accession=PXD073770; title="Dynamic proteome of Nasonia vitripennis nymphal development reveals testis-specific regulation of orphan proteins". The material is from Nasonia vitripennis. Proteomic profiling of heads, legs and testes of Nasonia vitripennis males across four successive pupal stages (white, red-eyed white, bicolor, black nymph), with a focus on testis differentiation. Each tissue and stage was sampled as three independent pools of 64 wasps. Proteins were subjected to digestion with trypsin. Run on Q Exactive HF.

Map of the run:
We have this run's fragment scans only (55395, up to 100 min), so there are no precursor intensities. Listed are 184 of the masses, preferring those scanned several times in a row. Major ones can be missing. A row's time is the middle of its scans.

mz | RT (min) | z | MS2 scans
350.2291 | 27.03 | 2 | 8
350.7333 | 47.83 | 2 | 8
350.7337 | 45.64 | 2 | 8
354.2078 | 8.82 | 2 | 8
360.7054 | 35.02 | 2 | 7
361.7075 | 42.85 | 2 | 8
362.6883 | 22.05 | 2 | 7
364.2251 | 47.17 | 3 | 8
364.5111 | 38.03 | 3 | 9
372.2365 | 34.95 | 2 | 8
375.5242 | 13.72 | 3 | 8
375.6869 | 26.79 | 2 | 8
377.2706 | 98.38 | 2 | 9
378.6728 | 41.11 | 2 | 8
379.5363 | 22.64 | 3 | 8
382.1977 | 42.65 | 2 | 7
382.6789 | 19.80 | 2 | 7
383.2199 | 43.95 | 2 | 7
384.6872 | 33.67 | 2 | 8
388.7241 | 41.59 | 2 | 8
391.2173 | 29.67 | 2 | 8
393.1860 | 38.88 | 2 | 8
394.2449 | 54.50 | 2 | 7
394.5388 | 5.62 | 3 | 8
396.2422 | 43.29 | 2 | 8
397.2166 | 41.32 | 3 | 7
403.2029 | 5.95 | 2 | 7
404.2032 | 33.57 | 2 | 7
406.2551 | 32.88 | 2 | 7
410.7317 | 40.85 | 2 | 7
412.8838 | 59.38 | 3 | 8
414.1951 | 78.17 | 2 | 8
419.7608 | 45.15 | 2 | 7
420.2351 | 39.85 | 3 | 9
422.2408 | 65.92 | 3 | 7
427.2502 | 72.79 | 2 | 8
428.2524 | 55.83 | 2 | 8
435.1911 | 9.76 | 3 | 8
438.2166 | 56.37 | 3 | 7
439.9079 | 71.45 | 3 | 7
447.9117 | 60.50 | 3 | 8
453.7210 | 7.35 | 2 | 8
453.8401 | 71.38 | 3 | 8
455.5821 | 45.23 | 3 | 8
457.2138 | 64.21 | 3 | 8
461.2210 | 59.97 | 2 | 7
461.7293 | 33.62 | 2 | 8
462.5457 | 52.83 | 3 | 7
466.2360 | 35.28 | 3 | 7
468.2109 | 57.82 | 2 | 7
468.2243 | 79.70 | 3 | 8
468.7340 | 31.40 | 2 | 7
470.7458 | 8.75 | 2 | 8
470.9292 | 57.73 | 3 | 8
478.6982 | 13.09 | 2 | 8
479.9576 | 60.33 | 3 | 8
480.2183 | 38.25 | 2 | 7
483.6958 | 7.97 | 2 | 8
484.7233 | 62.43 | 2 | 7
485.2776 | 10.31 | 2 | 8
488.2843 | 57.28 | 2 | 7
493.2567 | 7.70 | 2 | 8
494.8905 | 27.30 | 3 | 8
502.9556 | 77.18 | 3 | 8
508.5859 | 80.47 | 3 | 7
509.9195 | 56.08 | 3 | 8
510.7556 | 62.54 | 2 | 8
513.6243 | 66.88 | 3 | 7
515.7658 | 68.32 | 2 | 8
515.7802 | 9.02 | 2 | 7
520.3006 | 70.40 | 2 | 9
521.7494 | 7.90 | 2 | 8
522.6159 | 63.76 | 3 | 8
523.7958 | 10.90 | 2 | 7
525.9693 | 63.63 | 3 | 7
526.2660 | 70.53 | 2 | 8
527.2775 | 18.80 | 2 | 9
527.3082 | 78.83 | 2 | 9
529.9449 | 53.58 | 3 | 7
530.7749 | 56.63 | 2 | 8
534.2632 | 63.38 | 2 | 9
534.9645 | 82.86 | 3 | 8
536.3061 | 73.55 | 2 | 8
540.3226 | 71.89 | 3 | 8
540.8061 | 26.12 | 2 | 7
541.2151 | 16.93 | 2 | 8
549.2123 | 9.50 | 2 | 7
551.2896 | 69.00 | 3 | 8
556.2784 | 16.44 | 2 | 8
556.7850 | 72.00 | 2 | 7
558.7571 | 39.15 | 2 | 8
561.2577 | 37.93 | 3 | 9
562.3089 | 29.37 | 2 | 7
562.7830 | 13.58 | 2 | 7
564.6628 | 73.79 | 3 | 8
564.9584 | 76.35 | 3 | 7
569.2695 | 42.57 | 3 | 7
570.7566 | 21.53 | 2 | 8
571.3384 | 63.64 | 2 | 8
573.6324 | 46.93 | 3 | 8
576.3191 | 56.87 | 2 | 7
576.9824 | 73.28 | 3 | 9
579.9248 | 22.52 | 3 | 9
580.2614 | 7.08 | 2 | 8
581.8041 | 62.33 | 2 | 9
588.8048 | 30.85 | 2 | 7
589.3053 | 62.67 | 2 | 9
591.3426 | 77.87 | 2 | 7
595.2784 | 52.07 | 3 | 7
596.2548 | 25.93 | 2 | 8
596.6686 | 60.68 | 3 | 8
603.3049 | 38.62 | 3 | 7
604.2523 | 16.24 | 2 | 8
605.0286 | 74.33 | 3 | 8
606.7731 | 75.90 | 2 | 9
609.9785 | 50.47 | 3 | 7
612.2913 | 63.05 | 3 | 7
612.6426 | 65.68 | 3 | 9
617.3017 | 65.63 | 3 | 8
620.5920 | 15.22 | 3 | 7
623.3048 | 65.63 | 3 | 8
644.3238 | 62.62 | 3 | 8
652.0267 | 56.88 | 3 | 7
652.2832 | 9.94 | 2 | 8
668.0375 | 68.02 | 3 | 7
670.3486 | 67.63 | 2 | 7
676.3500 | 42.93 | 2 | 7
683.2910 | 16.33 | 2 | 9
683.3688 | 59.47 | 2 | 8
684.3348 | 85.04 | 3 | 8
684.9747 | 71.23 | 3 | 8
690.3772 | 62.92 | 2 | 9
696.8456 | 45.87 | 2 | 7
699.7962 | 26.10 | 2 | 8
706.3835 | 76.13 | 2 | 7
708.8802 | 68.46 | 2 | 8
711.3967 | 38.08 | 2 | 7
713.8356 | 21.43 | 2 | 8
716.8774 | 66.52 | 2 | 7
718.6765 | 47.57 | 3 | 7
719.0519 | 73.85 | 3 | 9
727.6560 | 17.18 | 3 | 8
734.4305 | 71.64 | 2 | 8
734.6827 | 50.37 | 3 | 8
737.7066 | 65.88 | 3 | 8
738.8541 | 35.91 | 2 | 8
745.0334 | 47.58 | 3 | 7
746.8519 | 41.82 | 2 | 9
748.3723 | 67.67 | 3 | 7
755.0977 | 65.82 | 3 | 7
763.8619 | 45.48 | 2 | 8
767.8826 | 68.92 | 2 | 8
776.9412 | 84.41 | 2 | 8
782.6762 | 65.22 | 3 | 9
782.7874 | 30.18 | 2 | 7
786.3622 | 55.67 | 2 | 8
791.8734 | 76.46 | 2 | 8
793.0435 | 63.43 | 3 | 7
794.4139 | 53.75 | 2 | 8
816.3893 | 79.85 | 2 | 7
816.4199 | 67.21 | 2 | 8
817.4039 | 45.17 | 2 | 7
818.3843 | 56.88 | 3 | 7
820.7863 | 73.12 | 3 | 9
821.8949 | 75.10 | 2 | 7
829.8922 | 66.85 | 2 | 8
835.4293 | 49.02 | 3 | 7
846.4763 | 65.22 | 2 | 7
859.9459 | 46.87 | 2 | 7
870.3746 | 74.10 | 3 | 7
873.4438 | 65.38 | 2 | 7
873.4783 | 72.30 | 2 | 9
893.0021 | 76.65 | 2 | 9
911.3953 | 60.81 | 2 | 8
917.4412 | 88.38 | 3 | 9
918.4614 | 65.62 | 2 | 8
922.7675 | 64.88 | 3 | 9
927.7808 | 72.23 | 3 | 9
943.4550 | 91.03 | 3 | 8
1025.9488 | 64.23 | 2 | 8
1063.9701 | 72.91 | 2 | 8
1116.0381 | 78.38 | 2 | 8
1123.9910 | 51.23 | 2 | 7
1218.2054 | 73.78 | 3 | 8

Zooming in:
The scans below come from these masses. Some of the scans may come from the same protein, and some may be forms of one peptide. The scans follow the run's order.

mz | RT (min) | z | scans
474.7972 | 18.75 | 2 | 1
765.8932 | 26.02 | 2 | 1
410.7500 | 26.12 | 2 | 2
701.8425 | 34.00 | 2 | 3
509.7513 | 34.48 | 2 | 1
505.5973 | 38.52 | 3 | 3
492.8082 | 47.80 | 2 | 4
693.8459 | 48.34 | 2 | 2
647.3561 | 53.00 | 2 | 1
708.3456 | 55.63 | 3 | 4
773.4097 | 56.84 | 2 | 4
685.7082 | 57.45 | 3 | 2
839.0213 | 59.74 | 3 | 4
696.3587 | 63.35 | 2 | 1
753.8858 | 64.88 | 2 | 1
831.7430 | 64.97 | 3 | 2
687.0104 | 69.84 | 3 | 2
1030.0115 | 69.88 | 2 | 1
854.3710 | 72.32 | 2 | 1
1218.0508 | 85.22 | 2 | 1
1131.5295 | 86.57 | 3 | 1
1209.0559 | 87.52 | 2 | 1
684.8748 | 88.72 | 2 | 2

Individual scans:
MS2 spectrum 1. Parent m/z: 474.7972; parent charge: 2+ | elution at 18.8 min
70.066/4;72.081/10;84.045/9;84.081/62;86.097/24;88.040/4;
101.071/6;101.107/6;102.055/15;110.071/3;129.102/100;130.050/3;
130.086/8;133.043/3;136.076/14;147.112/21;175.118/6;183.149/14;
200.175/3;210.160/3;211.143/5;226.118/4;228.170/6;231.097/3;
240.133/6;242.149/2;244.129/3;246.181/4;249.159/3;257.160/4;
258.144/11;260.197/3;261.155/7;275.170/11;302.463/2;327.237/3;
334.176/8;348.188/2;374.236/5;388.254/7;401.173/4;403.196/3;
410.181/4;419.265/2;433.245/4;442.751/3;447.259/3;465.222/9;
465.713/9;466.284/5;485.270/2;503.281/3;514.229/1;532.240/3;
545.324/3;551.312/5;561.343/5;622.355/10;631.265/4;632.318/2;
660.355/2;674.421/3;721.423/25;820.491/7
Best hit: KVVAYIQK
Confidence: 99%
Labelled peaks:
- 72.081: imm(V)
- 84.045: imm(Q-NH3)
- 84.081: imm(K-NH3)
- 86.097: imm(L/I)
- 101.071: imm(Q)
- 101.107: a1
- 129.102: y1-H2O
- 130.086: y1-NH3
- 136.076: imm(Y)
- 147.112: y1
- 200.175: a2
- 210.160: b2-H2O
- 211.143: b2-NH3
- 228.170: b2
- 257.160: y2-H2O
- 258.144: y2-NH3
- 275.170: y2
- 327.237: b3
- 334.176: int VAY
- 348.188: int AYI
- 388.254: y3
- 433.245: int VVAY
- 447.259: int VAYI
- 466.284: parent-NH3++
- 551.312: y4
- 561.343: b5
- 622.355: y5
- 674.421: b6
- 721.423: y6
- 820.491: y7

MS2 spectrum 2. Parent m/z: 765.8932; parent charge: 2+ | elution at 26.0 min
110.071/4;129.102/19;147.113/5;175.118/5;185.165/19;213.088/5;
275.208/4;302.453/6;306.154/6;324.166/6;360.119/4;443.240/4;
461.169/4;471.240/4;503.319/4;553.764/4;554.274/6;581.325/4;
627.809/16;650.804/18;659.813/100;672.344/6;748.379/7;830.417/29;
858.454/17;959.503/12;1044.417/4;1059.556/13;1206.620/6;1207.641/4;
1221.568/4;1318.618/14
Best hit: IVPDM(ox)TPEEVEKK
Confidence: 99%
Labelled peaks:
- 129.102: y1-H2O
- 147.113: y1
- 185.165: a2
- 213.088: int PD
- 275.208: y2
- 360.119: int PDM(ox)
- 461.169: int PDM(ox)T
- 503.319: y4
- 650.804: y11-H2O++
- 659.813: y11++
- 858.454: y7
- 959.503: y8
- 1221.568: y10
- 1318.618: y11

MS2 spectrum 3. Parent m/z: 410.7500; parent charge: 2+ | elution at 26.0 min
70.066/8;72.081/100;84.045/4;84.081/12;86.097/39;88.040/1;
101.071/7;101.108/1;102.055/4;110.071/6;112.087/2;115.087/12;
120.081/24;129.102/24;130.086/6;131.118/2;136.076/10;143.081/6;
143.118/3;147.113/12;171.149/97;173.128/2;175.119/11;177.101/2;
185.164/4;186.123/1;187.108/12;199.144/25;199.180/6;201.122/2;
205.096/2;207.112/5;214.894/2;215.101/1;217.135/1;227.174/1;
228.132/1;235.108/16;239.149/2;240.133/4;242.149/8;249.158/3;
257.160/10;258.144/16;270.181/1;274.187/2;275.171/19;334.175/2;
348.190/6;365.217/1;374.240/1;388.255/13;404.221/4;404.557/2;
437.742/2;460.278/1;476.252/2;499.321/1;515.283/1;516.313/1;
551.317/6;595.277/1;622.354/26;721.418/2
Relative to scan 1, the neutral mass is about 128.09 Da lighter. Recurring here: scan 1's y1, y2, y3, y4, y5 and y6. Shifted by that mass: that scan's b3 to 199.144 (b2 here).
Best hit: VVAYIQK
Confidence: 99%
Labelled peaks:
- 72.081: imm(V)
- 84.045: imm(Q-NH3)
- 84.081: imm(K-NH3)
- 86.097: imm(L/I)
- 101.071: imm(Q)
- 101.108: imm(K)
- 129.102: y1-H2O
- 130.086: y1-NH3
- 136.076: imm(Y)
- 147.113: y1
- 171.149: a2
- 199.144: b2
- 207.112: int AY-CO
- 235.108: int AY
- 242.149: int IQ
- 257.160: y2-H2O
- 258.144: y2-NH3
- 270.181: b3
- 275.171: y2
- 334.175: int VAY
- 348.190: int AYI
- 388.255: y3
- 476.252: int AYIQ
- 551.317: y4
- 622.354: y5
- 721.418: y6

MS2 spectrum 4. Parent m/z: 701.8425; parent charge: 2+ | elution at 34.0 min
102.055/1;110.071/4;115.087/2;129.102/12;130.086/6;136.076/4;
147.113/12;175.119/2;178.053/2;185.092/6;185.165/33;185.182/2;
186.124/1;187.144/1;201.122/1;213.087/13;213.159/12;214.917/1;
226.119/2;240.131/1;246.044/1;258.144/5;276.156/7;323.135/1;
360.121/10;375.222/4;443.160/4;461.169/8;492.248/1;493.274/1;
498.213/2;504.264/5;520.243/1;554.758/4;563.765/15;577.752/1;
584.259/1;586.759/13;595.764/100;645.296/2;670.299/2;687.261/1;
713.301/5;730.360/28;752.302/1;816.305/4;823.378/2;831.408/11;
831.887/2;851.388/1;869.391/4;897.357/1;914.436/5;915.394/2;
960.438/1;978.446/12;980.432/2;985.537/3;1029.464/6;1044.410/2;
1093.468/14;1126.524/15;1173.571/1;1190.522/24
Compared with scan 2, this peptide measures about 128.10 Da lighter. Recurring here: that scan's y1. Shifted by that mass: scan 2's y4 to 375.222 (y3 here), y7 to 730.360 (y6 here), y8 to 831.408 (y7 here), y10 to 1093.468 (y9 here), y11 to 1190.522 (y10 here).
Best hit: IVPDM(ox)TPEEVEK
Confidence: 99%
Labelled peaks:
- 102.055: imm(E)
- 129.102: y1-H2O
- 130.086: y1-NH3
- 147.113: y1
- 185.092: int PD-CO
- 185.165: a2
- 213.087: int PD
- 213.159: b2
- 258.144: y2-H2O
- 276.156: y2
- 360.121: int PDM(ox)
- 375.222: y3
- 461.169: int PDM(ox)T
- 504.264: y4
- 563.765: y10-CH4SO++
- 584.259: int PEEVE
- 586.759: y10-H2O++
- 595.764: y10++
- 645.296: y11++
- 687.261: int PDM(ox)TPE
- 730.360: y6
- 831.408: y7
- 960.438: y8-H2O
- 978.446: y8
- 1093.468: y9
- 1126.524: y10-CH4SO
- 1190.522: y10

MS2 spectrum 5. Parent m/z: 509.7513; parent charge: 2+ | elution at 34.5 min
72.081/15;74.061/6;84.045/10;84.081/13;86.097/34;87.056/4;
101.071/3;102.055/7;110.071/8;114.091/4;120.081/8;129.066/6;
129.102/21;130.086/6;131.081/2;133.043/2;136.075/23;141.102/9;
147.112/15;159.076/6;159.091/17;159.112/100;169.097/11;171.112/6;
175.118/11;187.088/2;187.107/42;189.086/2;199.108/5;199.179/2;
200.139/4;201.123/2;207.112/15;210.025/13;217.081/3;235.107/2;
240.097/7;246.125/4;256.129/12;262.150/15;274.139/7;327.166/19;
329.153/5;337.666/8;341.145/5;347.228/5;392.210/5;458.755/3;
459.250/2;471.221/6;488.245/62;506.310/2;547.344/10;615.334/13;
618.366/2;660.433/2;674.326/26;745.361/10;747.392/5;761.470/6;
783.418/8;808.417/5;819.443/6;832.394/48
Best hit: SVSAWPESR
Confidence: 99%
Labelled peaks:
- 72.081: imm(V)
- 84.045: imm(E-H2O)
- 102.055: imm(E)
- 131.081: int SA-CO
- 159.076: int SA
- 159.091: imm(W)
- 159.112: a2
- 169.097: b2-H2O
- 175.118: y1
- 187.107: b2
- 189.086: int ES-CO
- 217.081: int ES
- 256.129: b3-H2O
- 262.150: y2
- 274.139: b3
- 327.166: b4-H2O
- 329.153: y5-NH3++
- 337.666: y5++
- 471.221: y4-NH3
- 488.245: y4
- 674.326: y5
- 745.361: y6
- 832.394: y7

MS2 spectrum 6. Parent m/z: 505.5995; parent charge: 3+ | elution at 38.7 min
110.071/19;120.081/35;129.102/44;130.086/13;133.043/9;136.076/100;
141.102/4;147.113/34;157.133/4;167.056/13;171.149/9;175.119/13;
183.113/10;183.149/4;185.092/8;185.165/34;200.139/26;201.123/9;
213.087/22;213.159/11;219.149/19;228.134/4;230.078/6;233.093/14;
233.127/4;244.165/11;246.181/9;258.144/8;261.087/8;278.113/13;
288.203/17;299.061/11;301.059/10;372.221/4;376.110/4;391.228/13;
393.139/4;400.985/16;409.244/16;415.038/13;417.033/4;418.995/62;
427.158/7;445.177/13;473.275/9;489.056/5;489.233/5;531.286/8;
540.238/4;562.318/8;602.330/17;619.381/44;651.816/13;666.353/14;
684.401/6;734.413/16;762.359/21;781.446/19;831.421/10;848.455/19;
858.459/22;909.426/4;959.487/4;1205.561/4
Compared with scan 2, the neutral mass is about 16.00 Da lighter. Recurring here: that scan's y1, y7 and y8. Shifted by that mass, divided by the ion's charge: scan 2's y10 to 1205.561, y11++ to 651.816.
Best hit: IVPDMTPEEVEKK
Confidence: 90%
Labelled peaks:
- 129.102: y1-H2O
- 130.086: y1-NH3
- 147.113: y1
- 185.165: a2
- 213.159: b2
- 651.816: y11++
- 858.459: y7
- 959.487: y8
- 1205.561: y10

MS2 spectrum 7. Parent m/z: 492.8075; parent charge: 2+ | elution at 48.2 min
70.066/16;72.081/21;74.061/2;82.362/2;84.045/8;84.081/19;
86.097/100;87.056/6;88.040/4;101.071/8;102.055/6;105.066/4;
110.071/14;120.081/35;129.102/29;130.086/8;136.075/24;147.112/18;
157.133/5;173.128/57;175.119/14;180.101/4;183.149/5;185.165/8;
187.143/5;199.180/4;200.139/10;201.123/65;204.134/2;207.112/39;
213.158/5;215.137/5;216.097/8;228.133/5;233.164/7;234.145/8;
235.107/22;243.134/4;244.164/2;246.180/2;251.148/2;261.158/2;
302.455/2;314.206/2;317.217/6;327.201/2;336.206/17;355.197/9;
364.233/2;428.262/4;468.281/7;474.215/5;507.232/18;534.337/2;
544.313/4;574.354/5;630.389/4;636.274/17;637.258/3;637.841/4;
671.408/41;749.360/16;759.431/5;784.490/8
Best hit: TVIPGTVIGK
Confidence: 99%
Labelled peaks:
- 70.066: imm(P)
- 72.081: imm(V)
- 74.061: a1
- 84.081: imm(K-NH3)
- 86.097: imm(L/I)
- 129.102: y1-H2O
- 130.086: y1-NH3
- 147.112: y1
- 173.128: a2
- 185.165: int VI-CO
- 201.123: b2
- 204.134: y2
- 213.158: int VI
- 314.206: b3
- 317.217: y3
- 327.201: y7-H2O++
- 336.206: y7++
- 355.197: int PGTV
- 468.281: b5
- 574.354: y6
- 671.408: y7
- 784.490: y8

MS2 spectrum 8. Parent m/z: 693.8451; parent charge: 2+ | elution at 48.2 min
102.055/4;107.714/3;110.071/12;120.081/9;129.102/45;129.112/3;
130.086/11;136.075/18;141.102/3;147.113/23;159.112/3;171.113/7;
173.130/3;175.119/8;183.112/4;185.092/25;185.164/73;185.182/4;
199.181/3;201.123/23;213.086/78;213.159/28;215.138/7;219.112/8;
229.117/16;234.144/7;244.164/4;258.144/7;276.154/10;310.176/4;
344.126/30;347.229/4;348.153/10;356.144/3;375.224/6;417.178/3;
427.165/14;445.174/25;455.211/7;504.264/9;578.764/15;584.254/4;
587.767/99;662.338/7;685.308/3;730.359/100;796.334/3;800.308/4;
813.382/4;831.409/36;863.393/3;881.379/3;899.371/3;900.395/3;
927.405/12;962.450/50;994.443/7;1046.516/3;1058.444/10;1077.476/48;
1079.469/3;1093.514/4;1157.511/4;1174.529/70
Compared with scan 4, the neutral mass is about 15.99 Da lighter. The peaks in common include that scan's b2, y1, y2, y3, y4, y6 and y7. Moved by the same mass, divided by the ion's charge: that scan's y8 to 962.450, y9 to 1077.476, y10 to 1174.529, y10++ to 587.767.
Best hit: IVPDMTPEEVEK
Confidence: 99%
Labelled peaks:
- 102.055: imm(E)
- 129.102: y1-H2O
- 130.086: y1-NH3
- 147.113: y1
- 185.092: int PD-CO
- 185.164: a2
- 201.123: int EV-CO
- 213.086: int PD
- 213.159: b2
- 229.117: int EV
- 258.144: y2-H2O
- 276.154: y2
- 344.126: int PDM
- 356.144: int PEE
- 375.224: y3
- 445.174: int PDMT
- 455.211: int PEEV
- 504.264: y4
- 578.764: y10-H2O++
- 584.254: int PEEVE
- 587.767: y10++
- 730.359: y6
- 831.409: y7
- 962.450: y8
- 1077.476: y9
- 1093.514: b10-H2O
- 1157.511: y10-NH3
- 1174.529: y10

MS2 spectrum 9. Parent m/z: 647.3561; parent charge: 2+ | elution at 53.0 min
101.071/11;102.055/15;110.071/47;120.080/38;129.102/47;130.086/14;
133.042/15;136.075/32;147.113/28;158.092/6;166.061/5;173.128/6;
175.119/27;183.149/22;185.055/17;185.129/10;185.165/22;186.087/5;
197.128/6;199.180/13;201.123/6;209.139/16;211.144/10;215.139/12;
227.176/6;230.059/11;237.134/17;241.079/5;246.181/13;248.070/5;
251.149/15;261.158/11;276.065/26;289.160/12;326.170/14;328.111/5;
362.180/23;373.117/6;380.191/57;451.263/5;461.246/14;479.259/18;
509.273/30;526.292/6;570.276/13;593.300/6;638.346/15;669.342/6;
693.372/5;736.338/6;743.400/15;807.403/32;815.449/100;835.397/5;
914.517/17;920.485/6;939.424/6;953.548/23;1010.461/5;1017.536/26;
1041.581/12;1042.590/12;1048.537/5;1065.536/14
Best hit: ELHVPTLEEVK
Confidence: 99%
Labelled peaks:
- 102.055: a1
- 110.071: imm(H)
- 129.102: y1-H2O
- 130.086: y1-NH3
- 147.113: y1
- 215.139: a2
- 246.181: y2
- 362.180: b3-H2O
- 380.191: b3
- 451.263: a4
- 461.246: b4-H2O
- 479.259: b4
- 526.292: y9++
- 570.276: int PTLEE
- 638.346: parent-H2O++
- 669.342: int PTLEEV
- 815.449: y7
- 914.517: y8
- 1048.537: b9
Likely co-fragmented peptide: C(cam)DPIDVM(ox)ASLR/2 at m/z 646.80, with y1 175.119, b2 276.065, b3 373.117, y7 807.403, y8 920.485, y9 1017.536

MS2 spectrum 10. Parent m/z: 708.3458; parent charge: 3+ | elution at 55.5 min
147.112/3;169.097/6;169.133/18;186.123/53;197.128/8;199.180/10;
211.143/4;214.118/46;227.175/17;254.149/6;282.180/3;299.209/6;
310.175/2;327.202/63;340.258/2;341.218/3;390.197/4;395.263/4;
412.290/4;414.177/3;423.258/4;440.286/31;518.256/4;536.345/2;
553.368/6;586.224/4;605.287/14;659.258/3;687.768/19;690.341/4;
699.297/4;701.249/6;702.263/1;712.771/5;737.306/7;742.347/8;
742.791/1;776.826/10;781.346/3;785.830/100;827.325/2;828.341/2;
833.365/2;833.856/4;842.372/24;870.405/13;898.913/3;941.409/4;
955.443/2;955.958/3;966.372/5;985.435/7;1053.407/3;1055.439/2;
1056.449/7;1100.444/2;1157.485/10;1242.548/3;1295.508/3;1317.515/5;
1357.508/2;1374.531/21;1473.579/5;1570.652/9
Best hit: NVLLLPVGC(cam)GDDGAHSQNEK
Confidence: 99%
Labelled peaks:
- 147.112: y1
- 169.133: int PV-CO
- 186.123: a2
- 197.128: int PV
- 199.180: int LL-CO
- 211.143: int LP
- 214.118: b2
- 227.175: int LL
- 254.149: int PVG
- 299.209: a3
- 310.175: b3-NH3
- 327.202: b3
- 340.258: int LLL
- 390.197: y3
- 412.290: a4
- 414.177: int PVGC(cam)
- 423.258: b4-NH3
- 440.286: b4
- 518.256: y4
- 536.345: b5-NH3
- 553.368: b5
- 586.224: int PVGC(cam)GD
- 605.287: y5
- 659.258: y12++
- 687.768: y13++
- 737.306: y14++
- 742.347: y6
- 776.826: y15-H2O++
- 785.830: y15++
- 833.365: y16-H2O++
- 833.856: y16-NH3++
- 842.372: y16++
- 870.405: y8
- 898.913: y17++
- 985.435: y9
- 1157.485: y11
- 1317.515: y12
- 1357.508: y13-NH3
- 1374.531: y13
- 1570.652: y15

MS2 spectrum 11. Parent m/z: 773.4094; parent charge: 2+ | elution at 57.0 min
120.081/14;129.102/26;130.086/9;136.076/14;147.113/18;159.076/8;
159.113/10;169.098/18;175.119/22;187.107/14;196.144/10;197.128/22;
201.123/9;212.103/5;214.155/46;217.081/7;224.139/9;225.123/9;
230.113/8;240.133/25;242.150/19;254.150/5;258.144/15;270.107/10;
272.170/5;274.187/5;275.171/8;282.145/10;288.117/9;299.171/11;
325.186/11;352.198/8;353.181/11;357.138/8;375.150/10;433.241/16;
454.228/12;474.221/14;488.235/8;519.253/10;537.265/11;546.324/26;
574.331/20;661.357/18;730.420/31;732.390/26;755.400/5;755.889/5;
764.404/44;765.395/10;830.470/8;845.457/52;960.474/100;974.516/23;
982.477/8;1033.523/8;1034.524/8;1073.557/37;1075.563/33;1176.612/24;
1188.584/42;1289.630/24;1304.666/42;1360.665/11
Best hit: QLGATTELADLGTQK
Confidence: 99%
Labelled peaks:
- 129.102: y1-H2O
- 130.086: y1-NH3
- 147.113: y1
- 159.076: int GT
- 212.103: int TQ-H2O
- 214.155: a2
- 224.139: b2-H2O
- 225.123: b2-NH3
- 230.113: int TQ
- 242.150: b2
- 258.144: y2-NH3
- 275.171: y2
- 282.145: b3-NH3
- 299.171: b3
- 352.198: b4-H2O
- 353.181: b4-NH3
- 433.241: y4
- 454.228: b5-NH3
- 546.324: y5
- 661.357: y6
- 732.390: y7
- 764.404: parent-H2O++
- 974.516: y9
- 982.477: b10-H2O
- 1075.563: y10
- 1176.612: y11
- 1304.666: y13

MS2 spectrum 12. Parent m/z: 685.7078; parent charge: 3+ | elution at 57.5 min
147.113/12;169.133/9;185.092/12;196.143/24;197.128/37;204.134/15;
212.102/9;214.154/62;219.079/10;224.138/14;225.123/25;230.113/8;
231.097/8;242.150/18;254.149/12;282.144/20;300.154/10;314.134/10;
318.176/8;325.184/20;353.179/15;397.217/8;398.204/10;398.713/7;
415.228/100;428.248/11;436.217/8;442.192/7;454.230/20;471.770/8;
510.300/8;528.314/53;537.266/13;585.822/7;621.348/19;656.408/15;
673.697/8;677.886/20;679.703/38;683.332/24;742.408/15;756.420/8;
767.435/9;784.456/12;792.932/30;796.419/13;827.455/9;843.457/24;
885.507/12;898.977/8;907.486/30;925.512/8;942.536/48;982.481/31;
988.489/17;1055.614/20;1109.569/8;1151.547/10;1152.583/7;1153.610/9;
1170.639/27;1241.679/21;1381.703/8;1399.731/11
Relative to scan 11, the neutral mass is about 509.30 Da heavier. Recurring here: scan 11's b2 and y1. Moved by the same mass: that scan's y2 to 784.456 (y7 here), y4 to 942.536 (y9 here), y5 to 1055.614 (y10 here), y6 to 1170.639 (y11 here), y7 to 1241.679 (y12 here).
Best hit: QLGATTELADLGTQKLPNGK
Confidence: 99%
Labelled peaks:
- 147.113: y1
- 204.134: y2
- 212.102: int PN
- 214.154: a2
- 224.138: b2-H2O
- 225.123: b2-NH3
- 230.113: int TQ
- 231.097: int TE
- 242.150: b2
- 282.144: b3-NH3
- 300.154: int LAD
- 318.176: y3
- 325.184: int LPN
- 353.179: b4-NH3
- 397.217: y4-H2O
- 398.204: y4-NH3
- 415.228: y4
- 454.230: b5-NH3
- 471.770: y9++
- 528.314: y5
- 585.822: y11++
- 621.348: y12++
- 656.408: y6
- 677.886: y13++
- 679.703: parent-H2O+++
- 683.332: b7-H2O
- 742.408: y14++
- 767.435: y7-NH3
- 784.456: y7
- 792.932: y15++
- 796.419: b8-H2O
- 843.457: y16++
- 885.507: y8
- 898.977: y18-NH3++
- 907.486: y18++
- 925.512: y9-NH3
- 942.536: y9
- 982.481: b10-H2O
- 1055.614: y10
- 1152.583: b12-H2O
- 1153.610: y11-NH3
- 1170.639: y11
- 1241.679: y12
- 1381.703: b14-H2O

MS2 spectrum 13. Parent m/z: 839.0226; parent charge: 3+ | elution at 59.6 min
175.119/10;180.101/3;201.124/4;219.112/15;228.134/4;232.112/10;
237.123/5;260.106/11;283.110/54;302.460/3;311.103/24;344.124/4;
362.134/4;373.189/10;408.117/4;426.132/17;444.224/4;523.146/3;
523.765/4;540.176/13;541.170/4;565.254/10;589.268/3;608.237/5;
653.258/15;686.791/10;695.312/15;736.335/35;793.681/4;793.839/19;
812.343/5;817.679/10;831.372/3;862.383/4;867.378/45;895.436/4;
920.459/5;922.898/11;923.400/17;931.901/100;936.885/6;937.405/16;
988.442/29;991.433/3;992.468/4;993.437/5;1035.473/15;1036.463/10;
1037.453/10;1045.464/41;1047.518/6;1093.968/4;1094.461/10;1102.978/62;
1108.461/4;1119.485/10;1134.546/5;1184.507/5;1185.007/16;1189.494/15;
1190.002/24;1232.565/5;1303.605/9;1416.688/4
Best hit: M(ox)YDNIEFDVNEYRDTC(cam)GTTR
Confidence: 99%
Labelled peaks:
- 175.119: y1
- 228.134: int NI
- 283.110: a2
- 311.103: b2
- 362.134: b3-CH4SO
- 408.117: b3-H2O
- 426.132: b3
- 523.146: b4-NH3
- 540.176: b4
- 565.254: y9++
- 653.258: b5
- 686.791: y11++
- 695.312: y6
- 736.335: y12++
- 793.839: y13++
- 867.378: y14++
- 922.898: y15-H2O++
- 923.400: y15-H2O++ isotope
- 931.901: y15++
- 988.442: y16++
- 1036.463: y17-H2O++
- 1045.464: y17++
- 1093.968: y18-H2O++
- 1094.461: y18-NH3++
- 1102.978: y18++
- 1184.507: y19++

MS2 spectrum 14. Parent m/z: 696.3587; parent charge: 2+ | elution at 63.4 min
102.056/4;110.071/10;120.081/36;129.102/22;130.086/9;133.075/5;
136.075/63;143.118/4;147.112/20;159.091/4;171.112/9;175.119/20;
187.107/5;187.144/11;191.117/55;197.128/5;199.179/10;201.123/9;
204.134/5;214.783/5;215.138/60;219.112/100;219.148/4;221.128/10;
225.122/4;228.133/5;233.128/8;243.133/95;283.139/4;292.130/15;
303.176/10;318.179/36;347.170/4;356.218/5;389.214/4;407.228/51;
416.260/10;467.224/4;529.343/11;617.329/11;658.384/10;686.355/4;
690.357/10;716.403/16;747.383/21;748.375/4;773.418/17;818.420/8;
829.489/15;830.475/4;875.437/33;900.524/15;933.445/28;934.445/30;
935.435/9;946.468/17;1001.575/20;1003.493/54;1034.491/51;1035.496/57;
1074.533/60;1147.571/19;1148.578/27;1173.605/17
Best hit: AFVAGAGAGPWPYK
Confidence: 99%
Labelled peaks:
- 120.081: imm(F)
- 129.102: y1-H2O
- 130.086: y1-NH3
- 136.075: imm(Y)
- 143.118: int VA-CO
- 147.112: y1
- 159.091: imm(W)
- 171.112: int VA
- 191.117: a2
- 219.112: b2
- 228.133: int VAG
- 283.139: int GAGP
- 318.179: b3
- 389.214: b4
- 407.228: y3
- 690.357: y5
- 747.383: y6
- 818.420: y7
- 875.437: y8
- 946.468: y9
- 1003.493: y10
- 1074.533: y11
- 1173.605: y12
Likely co-fragmented peptide: LEITC(cam)DELLQR/2 at m/z 695.36, with y1 175.119, b2 243.133, y2 303.176, b3 356.218, y3 416.260, y4 529.343, y5 658.384, y7 933.445, y8 1034.491, y9 1147.571

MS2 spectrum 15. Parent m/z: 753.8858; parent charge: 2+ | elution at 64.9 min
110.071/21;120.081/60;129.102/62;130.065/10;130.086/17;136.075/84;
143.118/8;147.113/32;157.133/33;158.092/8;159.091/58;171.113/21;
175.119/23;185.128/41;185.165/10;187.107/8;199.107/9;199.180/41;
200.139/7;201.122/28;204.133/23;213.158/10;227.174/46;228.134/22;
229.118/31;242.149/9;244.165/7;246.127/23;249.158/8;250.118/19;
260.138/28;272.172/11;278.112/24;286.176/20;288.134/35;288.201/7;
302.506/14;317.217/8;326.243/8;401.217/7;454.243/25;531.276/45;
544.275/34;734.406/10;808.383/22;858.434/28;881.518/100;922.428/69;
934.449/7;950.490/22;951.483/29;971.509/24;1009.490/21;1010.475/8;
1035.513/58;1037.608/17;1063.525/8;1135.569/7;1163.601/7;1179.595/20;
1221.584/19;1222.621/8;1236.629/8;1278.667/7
Best hit: ALTWLNSQM(ox)ELGK
Confidence: 99%
Labelled peaks:
- 129.102: y1-H2O
- 130.086: y1-NH3
- 147.113: y1
- 157.133: a2
- 159.091: imm(W)
- 185.128: b2
- 187.107: y2-NH3
- 204.133: y2
- 286.176: b3
- 317.217: y3
- 401.217: int LTW
- 454.243: b4-H2O
- 808.383: y7
- 858.434: y8-CH4SO
- 922.428: y8
- 971.509: y9-CH4SO
- 1035.513: y9
- 1221.584: y10
Likely co-fragmented peptide: ILVAVNGNVYDVTK/2 at m/z 752.92, with b2 227.174, b3 326.243, y9 1009.490, y11 1179.595, y12 1278.667

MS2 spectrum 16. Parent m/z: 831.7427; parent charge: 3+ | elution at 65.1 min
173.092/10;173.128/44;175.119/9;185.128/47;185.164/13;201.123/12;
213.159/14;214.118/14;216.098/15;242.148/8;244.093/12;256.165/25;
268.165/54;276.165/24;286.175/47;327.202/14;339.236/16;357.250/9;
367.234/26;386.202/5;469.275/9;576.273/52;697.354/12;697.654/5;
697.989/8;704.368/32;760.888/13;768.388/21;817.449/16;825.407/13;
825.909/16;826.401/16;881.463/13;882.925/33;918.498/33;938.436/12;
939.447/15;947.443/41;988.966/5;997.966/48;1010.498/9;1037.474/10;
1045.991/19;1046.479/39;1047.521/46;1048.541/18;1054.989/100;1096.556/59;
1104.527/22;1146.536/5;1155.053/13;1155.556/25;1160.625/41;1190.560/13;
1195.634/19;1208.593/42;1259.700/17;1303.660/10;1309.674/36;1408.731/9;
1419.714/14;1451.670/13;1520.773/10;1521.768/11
Best hit: IATVNTEDETC(cam)VLETLKGNETR
Confidence: 99%
Labelled peaks:
- 173.092: int AT
- 173.128: int TV-CO
- 175.119: y1
- 185.128: b2
- 185.164: int VL-CO
- 201.123: int TV
- 213.159: int VL
- 214.118: int VN
- 216.098: int NT
- 244.093: int NE
- 268.165: b3-H2O
- 276.165: y2
- 286.175: b3
- 367.234: b4-H2O
- 386.202: int ATVN
- 576.273: y5
- 704.368: y6
- 760.888: y13++
- 817.449: y7
- 825.407: y14++
- 825.909: y14++ isotope
- 826.401: b8-H2O
- 882.925: y15++
- 918.498: y8
- 938.436: y16-H2O++
- 947.443: y16++
- 988.966: y17-H2O++
- 997.966: y17++
- 1045.991: y18-H2O++
- 1046.479: y18-NH3++
- 1054.989: y18++
- 1104.527: y19++
- 1146.536: y20-NH3++
- 1155.053: y20++
- 1155.556: y20++ isotope
- 1160.625: y10
- 1190.560: y21++
- 1259.700: y11
- 1419.714: y12
- 1520.773: y13
- 1521.768: y13 isotope
Likely co-fragmented peptide: AAIVNVSQLATYSQAK/2 at m/z 832.46, with b3 256.165, b5 469.275, y6 697.354, y7 768.388, y10 1096.556, y11 1195.634, y12 1309.674

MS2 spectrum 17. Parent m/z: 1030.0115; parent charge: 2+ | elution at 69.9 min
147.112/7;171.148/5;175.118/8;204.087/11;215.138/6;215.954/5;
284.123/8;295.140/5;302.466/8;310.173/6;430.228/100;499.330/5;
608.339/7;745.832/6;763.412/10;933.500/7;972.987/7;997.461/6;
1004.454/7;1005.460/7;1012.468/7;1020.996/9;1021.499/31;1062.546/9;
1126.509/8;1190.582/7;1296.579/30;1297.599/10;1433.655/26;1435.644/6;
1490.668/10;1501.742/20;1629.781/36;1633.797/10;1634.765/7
Best hit: NPTLSLHGIEGAFYEPGEK
Confidence: 90%
Labelled peaks:
- 147.112: y1
- 215.138: int TL
- 284.123: int EPG
- 295.140: b3-H2O
- 430.228: y4
- 608.339: b6-H2O
- 763.412: b7
- 933.500: b9
- 972.987: y18++
- 997.461: y9
- 1020.996: parent-H2O++
- 1021.499: parent-NH3++
- 1062.546: b10
- 1126.509: y10
- 1433.655: y13
- 1629.781: b15
- 1633.797: y15

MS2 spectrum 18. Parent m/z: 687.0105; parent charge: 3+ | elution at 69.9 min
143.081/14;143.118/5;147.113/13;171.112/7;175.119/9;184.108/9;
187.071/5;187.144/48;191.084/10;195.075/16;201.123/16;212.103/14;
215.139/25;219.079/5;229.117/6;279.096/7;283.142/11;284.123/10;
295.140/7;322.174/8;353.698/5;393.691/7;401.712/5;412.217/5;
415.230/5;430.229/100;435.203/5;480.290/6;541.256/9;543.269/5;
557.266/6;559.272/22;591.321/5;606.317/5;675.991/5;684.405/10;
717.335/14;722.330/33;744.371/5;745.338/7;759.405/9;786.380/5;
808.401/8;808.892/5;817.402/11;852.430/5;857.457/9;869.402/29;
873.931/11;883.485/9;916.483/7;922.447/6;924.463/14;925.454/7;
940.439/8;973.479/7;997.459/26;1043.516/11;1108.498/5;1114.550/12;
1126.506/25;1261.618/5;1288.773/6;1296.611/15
The same neutral mass as scan 17, at another charge and at about the same time. Shared peaks include that scan's y1, y4, y9 and y10.
Best hit: NPTLSLHGIEGAFYEPGEK
Confidence: 99%
Labelled peaks:
- 143.118: int GI-CO
- 147.113: y1
- 171.112: int GI
- 184.108: a2
- 187.071: int EG
- 187.144: int TL-CO
- 195.075: b2-NH3
- 201.123: int LS
- 212.103: b2
- 215.139: int TL
- 284.123: int EPG
- 295.140: b3-H2O
- 401.712: b8-H2O++
- 412.217: y4-H2O
- 430.229: y4
- 435.203: y7++
- 541.256: y5-H2O
- 559.272: y5
- 717.335: y13++
- 722.330: y6
- 808.401: y15-H2O++
- 808.892: y15-NH3++
- 817.402: y15++
- 869.402: y7
- 873.931: y16++
- 916.483: b9-NH3
- 924.463: y17++
- 940.439: y8
- 997.459: y9
- 1108.498: y10-H2O
- 1126.506: y10
- 1296.611: y12

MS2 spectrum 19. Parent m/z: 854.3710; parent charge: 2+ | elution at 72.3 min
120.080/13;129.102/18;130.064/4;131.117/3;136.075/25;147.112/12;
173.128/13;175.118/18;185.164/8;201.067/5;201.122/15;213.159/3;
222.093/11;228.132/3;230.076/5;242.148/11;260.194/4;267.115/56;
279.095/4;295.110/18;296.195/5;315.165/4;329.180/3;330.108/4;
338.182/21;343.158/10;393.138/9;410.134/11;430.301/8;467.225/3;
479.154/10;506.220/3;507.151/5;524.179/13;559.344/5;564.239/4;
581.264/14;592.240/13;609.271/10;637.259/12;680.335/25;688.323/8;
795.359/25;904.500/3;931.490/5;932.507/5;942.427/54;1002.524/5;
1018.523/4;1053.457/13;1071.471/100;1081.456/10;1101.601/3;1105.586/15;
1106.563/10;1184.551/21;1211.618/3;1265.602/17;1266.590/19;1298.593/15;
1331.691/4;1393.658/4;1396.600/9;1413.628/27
Best hit: MYDNIEFDVNEYR
Confidence: 99%
Labelled peaks:
- 120.080: imm(F)
- 136.075: imm(Y)
- 175.118: y1
- 228.132: int NI
- 230.076: int DN
- 267.115: a2
- 279.095: int YD
- 295.110: b2
- 338.182: y2
- 343.158: int DNI
- 393.138: int YDN
- 410.134: b3
- 467.225: y3
- 506.220: int YDNI
- 507.151: b4-NH3
- 524.179: b4
- 564.239: y4-NH3
- 581.264: y4
- 609.271: a5
- 637.259: b5
- 680.335: y5
- 795.359: y6
- 942.427: y7
- 1053.457: y8-H2O
- 1071.471: y8
- 1184.551: y9
- 1298.593: y10
- 1396.600: y11-NH3
- 1413.628: y11
Likely co-fragmented peptide: LSLQC(cam)SDSSAVEGLLK/2 at m/z 853.94, with y1 147.112, b2 201.122, y2 260.194, y4 430.301, y5 559.344, y12 1265.602, y13 1393.658

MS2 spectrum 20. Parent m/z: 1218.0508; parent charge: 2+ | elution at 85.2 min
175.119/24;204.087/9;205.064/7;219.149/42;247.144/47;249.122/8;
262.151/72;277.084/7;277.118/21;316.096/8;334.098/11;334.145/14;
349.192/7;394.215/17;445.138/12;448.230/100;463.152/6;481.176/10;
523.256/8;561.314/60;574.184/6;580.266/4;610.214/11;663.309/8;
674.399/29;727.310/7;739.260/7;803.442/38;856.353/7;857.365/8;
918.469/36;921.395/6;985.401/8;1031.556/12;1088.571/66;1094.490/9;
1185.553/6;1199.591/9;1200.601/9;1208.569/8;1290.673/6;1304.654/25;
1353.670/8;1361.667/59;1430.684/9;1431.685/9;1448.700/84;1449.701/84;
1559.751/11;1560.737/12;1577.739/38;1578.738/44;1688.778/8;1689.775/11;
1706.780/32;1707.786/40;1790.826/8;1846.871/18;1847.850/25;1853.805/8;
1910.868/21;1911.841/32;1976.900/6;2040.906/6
Best hit: FVFEGM(ox)EESGSEGLDELLWSR with an M+2 precursor
Confidence: 99%
Labelled peaks:
- 175.119: y1
- 205.064: int GM(ox)
- 219.149: a2
- 247.144: b2
- 249.122: int FE-CO
- 262.151: y2
- 277.084: int M(ox)E
- 277.118: int FE
- 394.215: b3
- 448.230: y3
- 463.152: int EGM(ox)E
- 481.176: int FEGM(ox)
- 523.256: b4
- 561.314: y4
- 663.309: b6-CH4SO
- 674.399: y5
- 727.310: b6
- 803.442: y6
- 856.353: b7
- 918.469: y7
- 921.395: b8-CH4SO
- 985.401: b8
- 1031.556: y8
- 1088.571: y9
- 1199.591: y10-H2O
- 1200.601: y10-NH3
- 1304.654: y11
- 1361.667: y12
- 1430.684: y13-H2O
- 1431.685: y13-NH3
- 1448.700: y13
- 1449.701: y13 isotope
- 1559.751: y14-H2O
- 1577.739: y14
- 1578.738: y14 isotope
- 1688.778: y15-H2O
- 1689.775: y15-NH3
- 1706.780: y15
- 1707.786: y15 isotope
- 1853.805: y16

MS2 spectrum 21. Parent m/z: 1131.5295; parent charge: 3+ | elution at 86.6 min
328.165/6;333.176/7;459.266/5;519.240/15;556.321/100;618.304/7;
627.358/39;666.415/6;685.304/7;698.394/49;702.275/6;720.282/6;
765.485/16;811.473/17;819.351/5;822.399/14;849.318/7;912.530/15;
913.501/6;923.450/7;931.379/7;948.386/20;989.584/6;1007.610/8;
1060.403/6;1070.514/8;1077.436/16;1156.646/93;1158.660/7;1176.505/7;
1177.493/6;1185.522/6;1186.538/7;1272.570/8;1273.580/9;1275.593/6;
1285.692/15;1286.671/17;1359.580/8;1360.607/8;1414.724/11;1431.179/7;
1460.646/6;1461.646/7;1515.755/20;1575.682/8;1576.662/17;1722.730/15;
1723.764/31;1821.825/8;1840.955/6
Best hit: ENFEEAEVEVVDC(cam)PDLTEEPFTLAAPGLGGR with an M+2 precursor
Confidence: 99%
Labelled peaks:
- 459.266: y5
- 556.321: y6
- 627.358: y7
- 685.304: int PDLTEE
- 698.394: y8
- 702.275: b6-H2O
- 720.282: b6
- 811.473: y9
- 849.318: b7
- 912.530: y10
- 931.379: b8-NH3
- 948.386: b8
- 1060.403: b9-NH3
- 1077.436: b9
- 1156.646: y12
- 1176.505: b10
- 1275.593: b11
- 1285.692: y13
- 1414.724: y14
- 1515.755: y15
- 1840.955: y18

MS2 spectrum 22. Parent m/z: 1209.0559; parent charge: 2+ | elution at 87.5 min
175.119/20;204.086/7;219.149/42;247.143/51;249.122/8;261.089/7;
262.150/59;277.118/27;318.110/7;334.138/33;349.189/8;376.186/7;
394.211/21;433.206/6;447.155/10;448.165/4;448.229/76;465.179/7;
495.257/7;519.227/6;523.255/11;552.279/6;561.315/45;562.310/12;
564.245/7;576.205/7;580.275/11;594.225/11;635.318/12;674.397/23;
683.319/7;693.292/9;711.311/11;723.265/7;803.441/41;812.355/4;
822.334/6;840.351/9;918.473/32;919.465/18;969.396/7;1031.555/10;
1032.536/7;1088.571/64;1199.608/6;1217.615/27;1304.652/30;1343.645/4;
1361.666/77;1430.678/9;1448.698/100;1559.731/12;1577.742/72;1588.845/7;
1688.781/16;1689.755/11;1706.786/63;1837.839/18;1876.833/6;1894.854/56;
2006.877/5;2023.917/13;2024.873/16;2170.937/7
Best hit: FVFEGMEESGSEGLDELLWSR
Confidence: 99%
Labelled peaks:
- 175.119: y1
- 219.149: a2
- 247.143: b2
- 249.122: int FE-CO
- 261.089: int ME
- 262.150: y2
- 277.118: int FE
- 318.110: int EGM
- 334.138: int FEG
- 376.186: int VFE
- 394.211: b3
- 433.206: int VFEG
- 447.155: int EGME
- 448.229: y3
- 465.179: int FEGM
- 495.257: a4
- 523.255: b4
- 552.279: a5
- 561.315: y4
- 580.275: b5
- 674.397: y5
- 683.319: a6
- 711.311: b6
- 803.441: y6
- 840.351: b7
- 918.473: y7
- 969.396: b8
- 1031.555: y8
- 1088.571: y9
- 1199.608: y10-H2O
- 1217.615: y10
- 1304.652: y11
- 1343.645: y12-H2O
- 1361.666: y12
- 1430.678: y13-H2O
- 1448.698: y13
- 1559.731: y14-H2O
- 1577.742: y14
- 1688.781: y15-H2O
- 1689.755: y15-NH3
- 1706.786: y15
- 1837.839: y16
- 1876.833: y17-H2O
- 1894.854: y17
- 2006.877: y18-NH3
- 2170.937: y19

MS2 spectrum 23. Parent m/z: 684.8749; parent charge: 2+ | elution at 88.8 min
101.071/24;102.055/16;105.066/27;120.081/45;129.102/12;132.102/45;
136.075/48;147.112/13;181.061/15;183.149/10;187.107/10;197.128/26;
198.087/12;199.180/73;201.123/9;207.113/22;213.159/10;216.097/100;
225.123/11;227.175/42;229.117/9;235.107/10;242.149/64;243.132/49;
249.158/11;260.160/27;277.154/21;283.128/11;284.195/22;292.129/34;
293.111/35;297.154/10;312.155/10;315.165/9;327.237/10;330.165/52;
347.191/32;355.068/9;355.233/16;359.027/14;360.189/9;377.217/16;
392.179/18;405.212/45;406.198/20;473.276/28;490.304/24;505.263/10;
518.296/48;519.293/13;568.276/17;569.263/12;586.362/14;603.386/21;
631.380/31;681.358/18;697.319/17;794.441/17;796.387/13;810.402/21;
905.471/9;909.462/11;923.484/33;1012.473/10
Best hit: LLGAYLYEVSQI
Confidence: 99%
Labelled peaks:
- 101.071: imm(Q)
- 102.055: imm(E)
- 132.102: y1
- 136.075: imm(Y)
- 199.180: a2
- 227.175: b2
- 242.149: y2-H2O
- 243.132: y2-NH3
- 260.160: y2
- 284.195: b3
- 292.129: int GAY
- 297.154: int VSQ-H2O
- 315.165: int VSQ
- 327.237: a4
- 330.165: y3-NH3
- 347.191: y3
- 355.233: b4
- 392.179: int YEV
- 405.212: int LGAY
- 406.198: int LYE
- 490.304: a5
- 505.263: int LYEV
- 518.296: b5
- 569.263: int YLYE
- 603.386: a6
- 631.380: b6
- 794.441: b7
- 905.471: b8-H2O
- 923.484: b8

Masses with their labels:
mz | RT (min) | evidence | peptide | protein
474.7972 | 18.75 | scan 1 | KVVAYIQK | Peptidase M20 dimerisation domain-containing protein (A0A7M7HCK2)
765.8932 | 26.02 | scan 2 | IVPDM(ox)TPEEVEKK | Peptidase M20 dimerisation domain-containing protein (A0A7M7HCK2)
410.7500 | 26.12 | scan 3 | VVAYIQK | Peptidase M20 dimerisation domain-containing protein (A0A7M7HCK2)
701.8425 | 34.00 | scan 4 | IVPDM(ox)TPEEVEK | Peptidase M20 dimerisation domain-containing protein (A0A7M7HCK2)
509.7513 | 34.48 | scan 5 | SVSAWPESR | Peptidase M20 dimerisation domain-containing protein (A0A7M7HCK2)
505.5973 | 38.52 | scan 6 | IVPDMTPEEVEKK | Peptidase M20 dimerisation domain-containing protein (A0A7M7HCK2)
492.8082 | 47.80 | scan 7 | TVIPGTVIGK | Peptidase M20 dimerisation domain-containing protein (A0A7M7HCK2)
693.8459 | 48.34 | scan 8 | IVPDMTPEEVEK | Peptidase M20 dimerisation domain-containing protein (A0A7M7HCK2)
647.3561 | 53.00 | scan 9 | ELHVPTLEEVK | Peptidase S1 domain-containing protein (A0A7M7HGU3)
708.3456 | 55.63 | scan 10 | NVLLLPVGC(cam)GDDGAHSQNEK | Peptidase M20 dimerisation domain-containing protein (A0A7M7HCK2)
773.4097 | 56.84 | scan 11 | QLGATTELADLGTQK | Peptidase M20 dimerisation domain-containing protein (A0A7M7HCK2)
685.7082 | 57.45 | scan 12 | QLGATTELADLGTQKLPNGK | Peptidase M20 dimerisation domain-containing protein (A0A7M7HCK2)
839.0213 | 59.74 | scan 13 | M(ox)YDNIEFDVNEYRDTC(cam)GTTR | Peptidase M20 dimerisation domain-containing protein (A0A7M7HCK2)
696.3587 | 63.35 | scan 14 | AFVAGAGAGPWPYK | Peptidase S1 domain-containing protein (A0A7M7HGU3)
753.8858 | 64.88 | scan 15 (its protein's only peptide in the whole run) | ALTWLNSQM(ox)ELGK | Uncharacterized protein (A0A7M7GEU8) (rests on one peptide)
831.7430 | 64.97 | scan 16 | IATVNTEDETC(cam)VLETLKGNETR | Peptidase S1 domain-containing protein (A0A7M7HGU3)
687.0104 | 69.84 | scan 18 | NPTLSLHGIEGAFYEPGEK | Peptidase M20 dimerisation domain-containing protein (A0A7M7HCK2)
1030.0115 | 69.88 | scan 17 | NPTLSLHGIEGAFYEPGEK | Peptidase M20 dimerisation domain-containing protein (A0A7M7HCK2)
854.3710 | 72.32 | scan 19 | MYDNIEFDVNEYR | Peptidase M20 dimerisation domain-containing protein (A0A7M7HCK2)
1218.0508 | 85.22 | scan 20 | FVFEGM(ox)EESGSEGLDELLWSR with an M+2 precursor | Peptidase M20 dimerisation domain-containing protein (A0A7M7HCK2)
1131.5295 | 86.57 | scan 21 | ENFEEAEVEVVDC(cam)PDLTEEPFTLAAPGLGGR with an M+2 precursor | Peptidase S1 domain-containing protein (A0A7M7HGU3)
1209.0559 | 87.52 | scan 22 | FVFEGMEESGSEGLDELLWSR | Peptidase M20 dimerisation domain-containing protein (A0A7M7HCK2)
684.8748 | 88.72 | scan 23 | LLGAYLYEVSQI | Peptidase M20 dimerisation domain-containing protein (A0A7M7HCK2)

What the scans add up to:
- Scans 1, 2, 3, 4, 5, 6, 7, 8, 10, 11, 12, 13, 17, 18, 19, 20, 22 and 23: 14 peptides of Peptidase M20 dimerisation domain-containing protein (A0A7M7HCK2). These scans cover residues 33-41, 57-76, 163-183, 279-298, 315-343, 348-367, 435-454 and 466-477 of its 477 residues.
- Scans 9, 14, 16 and 21: 4 peptides of Peptidase S1 domain-containing protein (A0A7M7HGU3). These scans cover residues 436-446, 455-485, 522-535 and 558-579 of its 740 residues.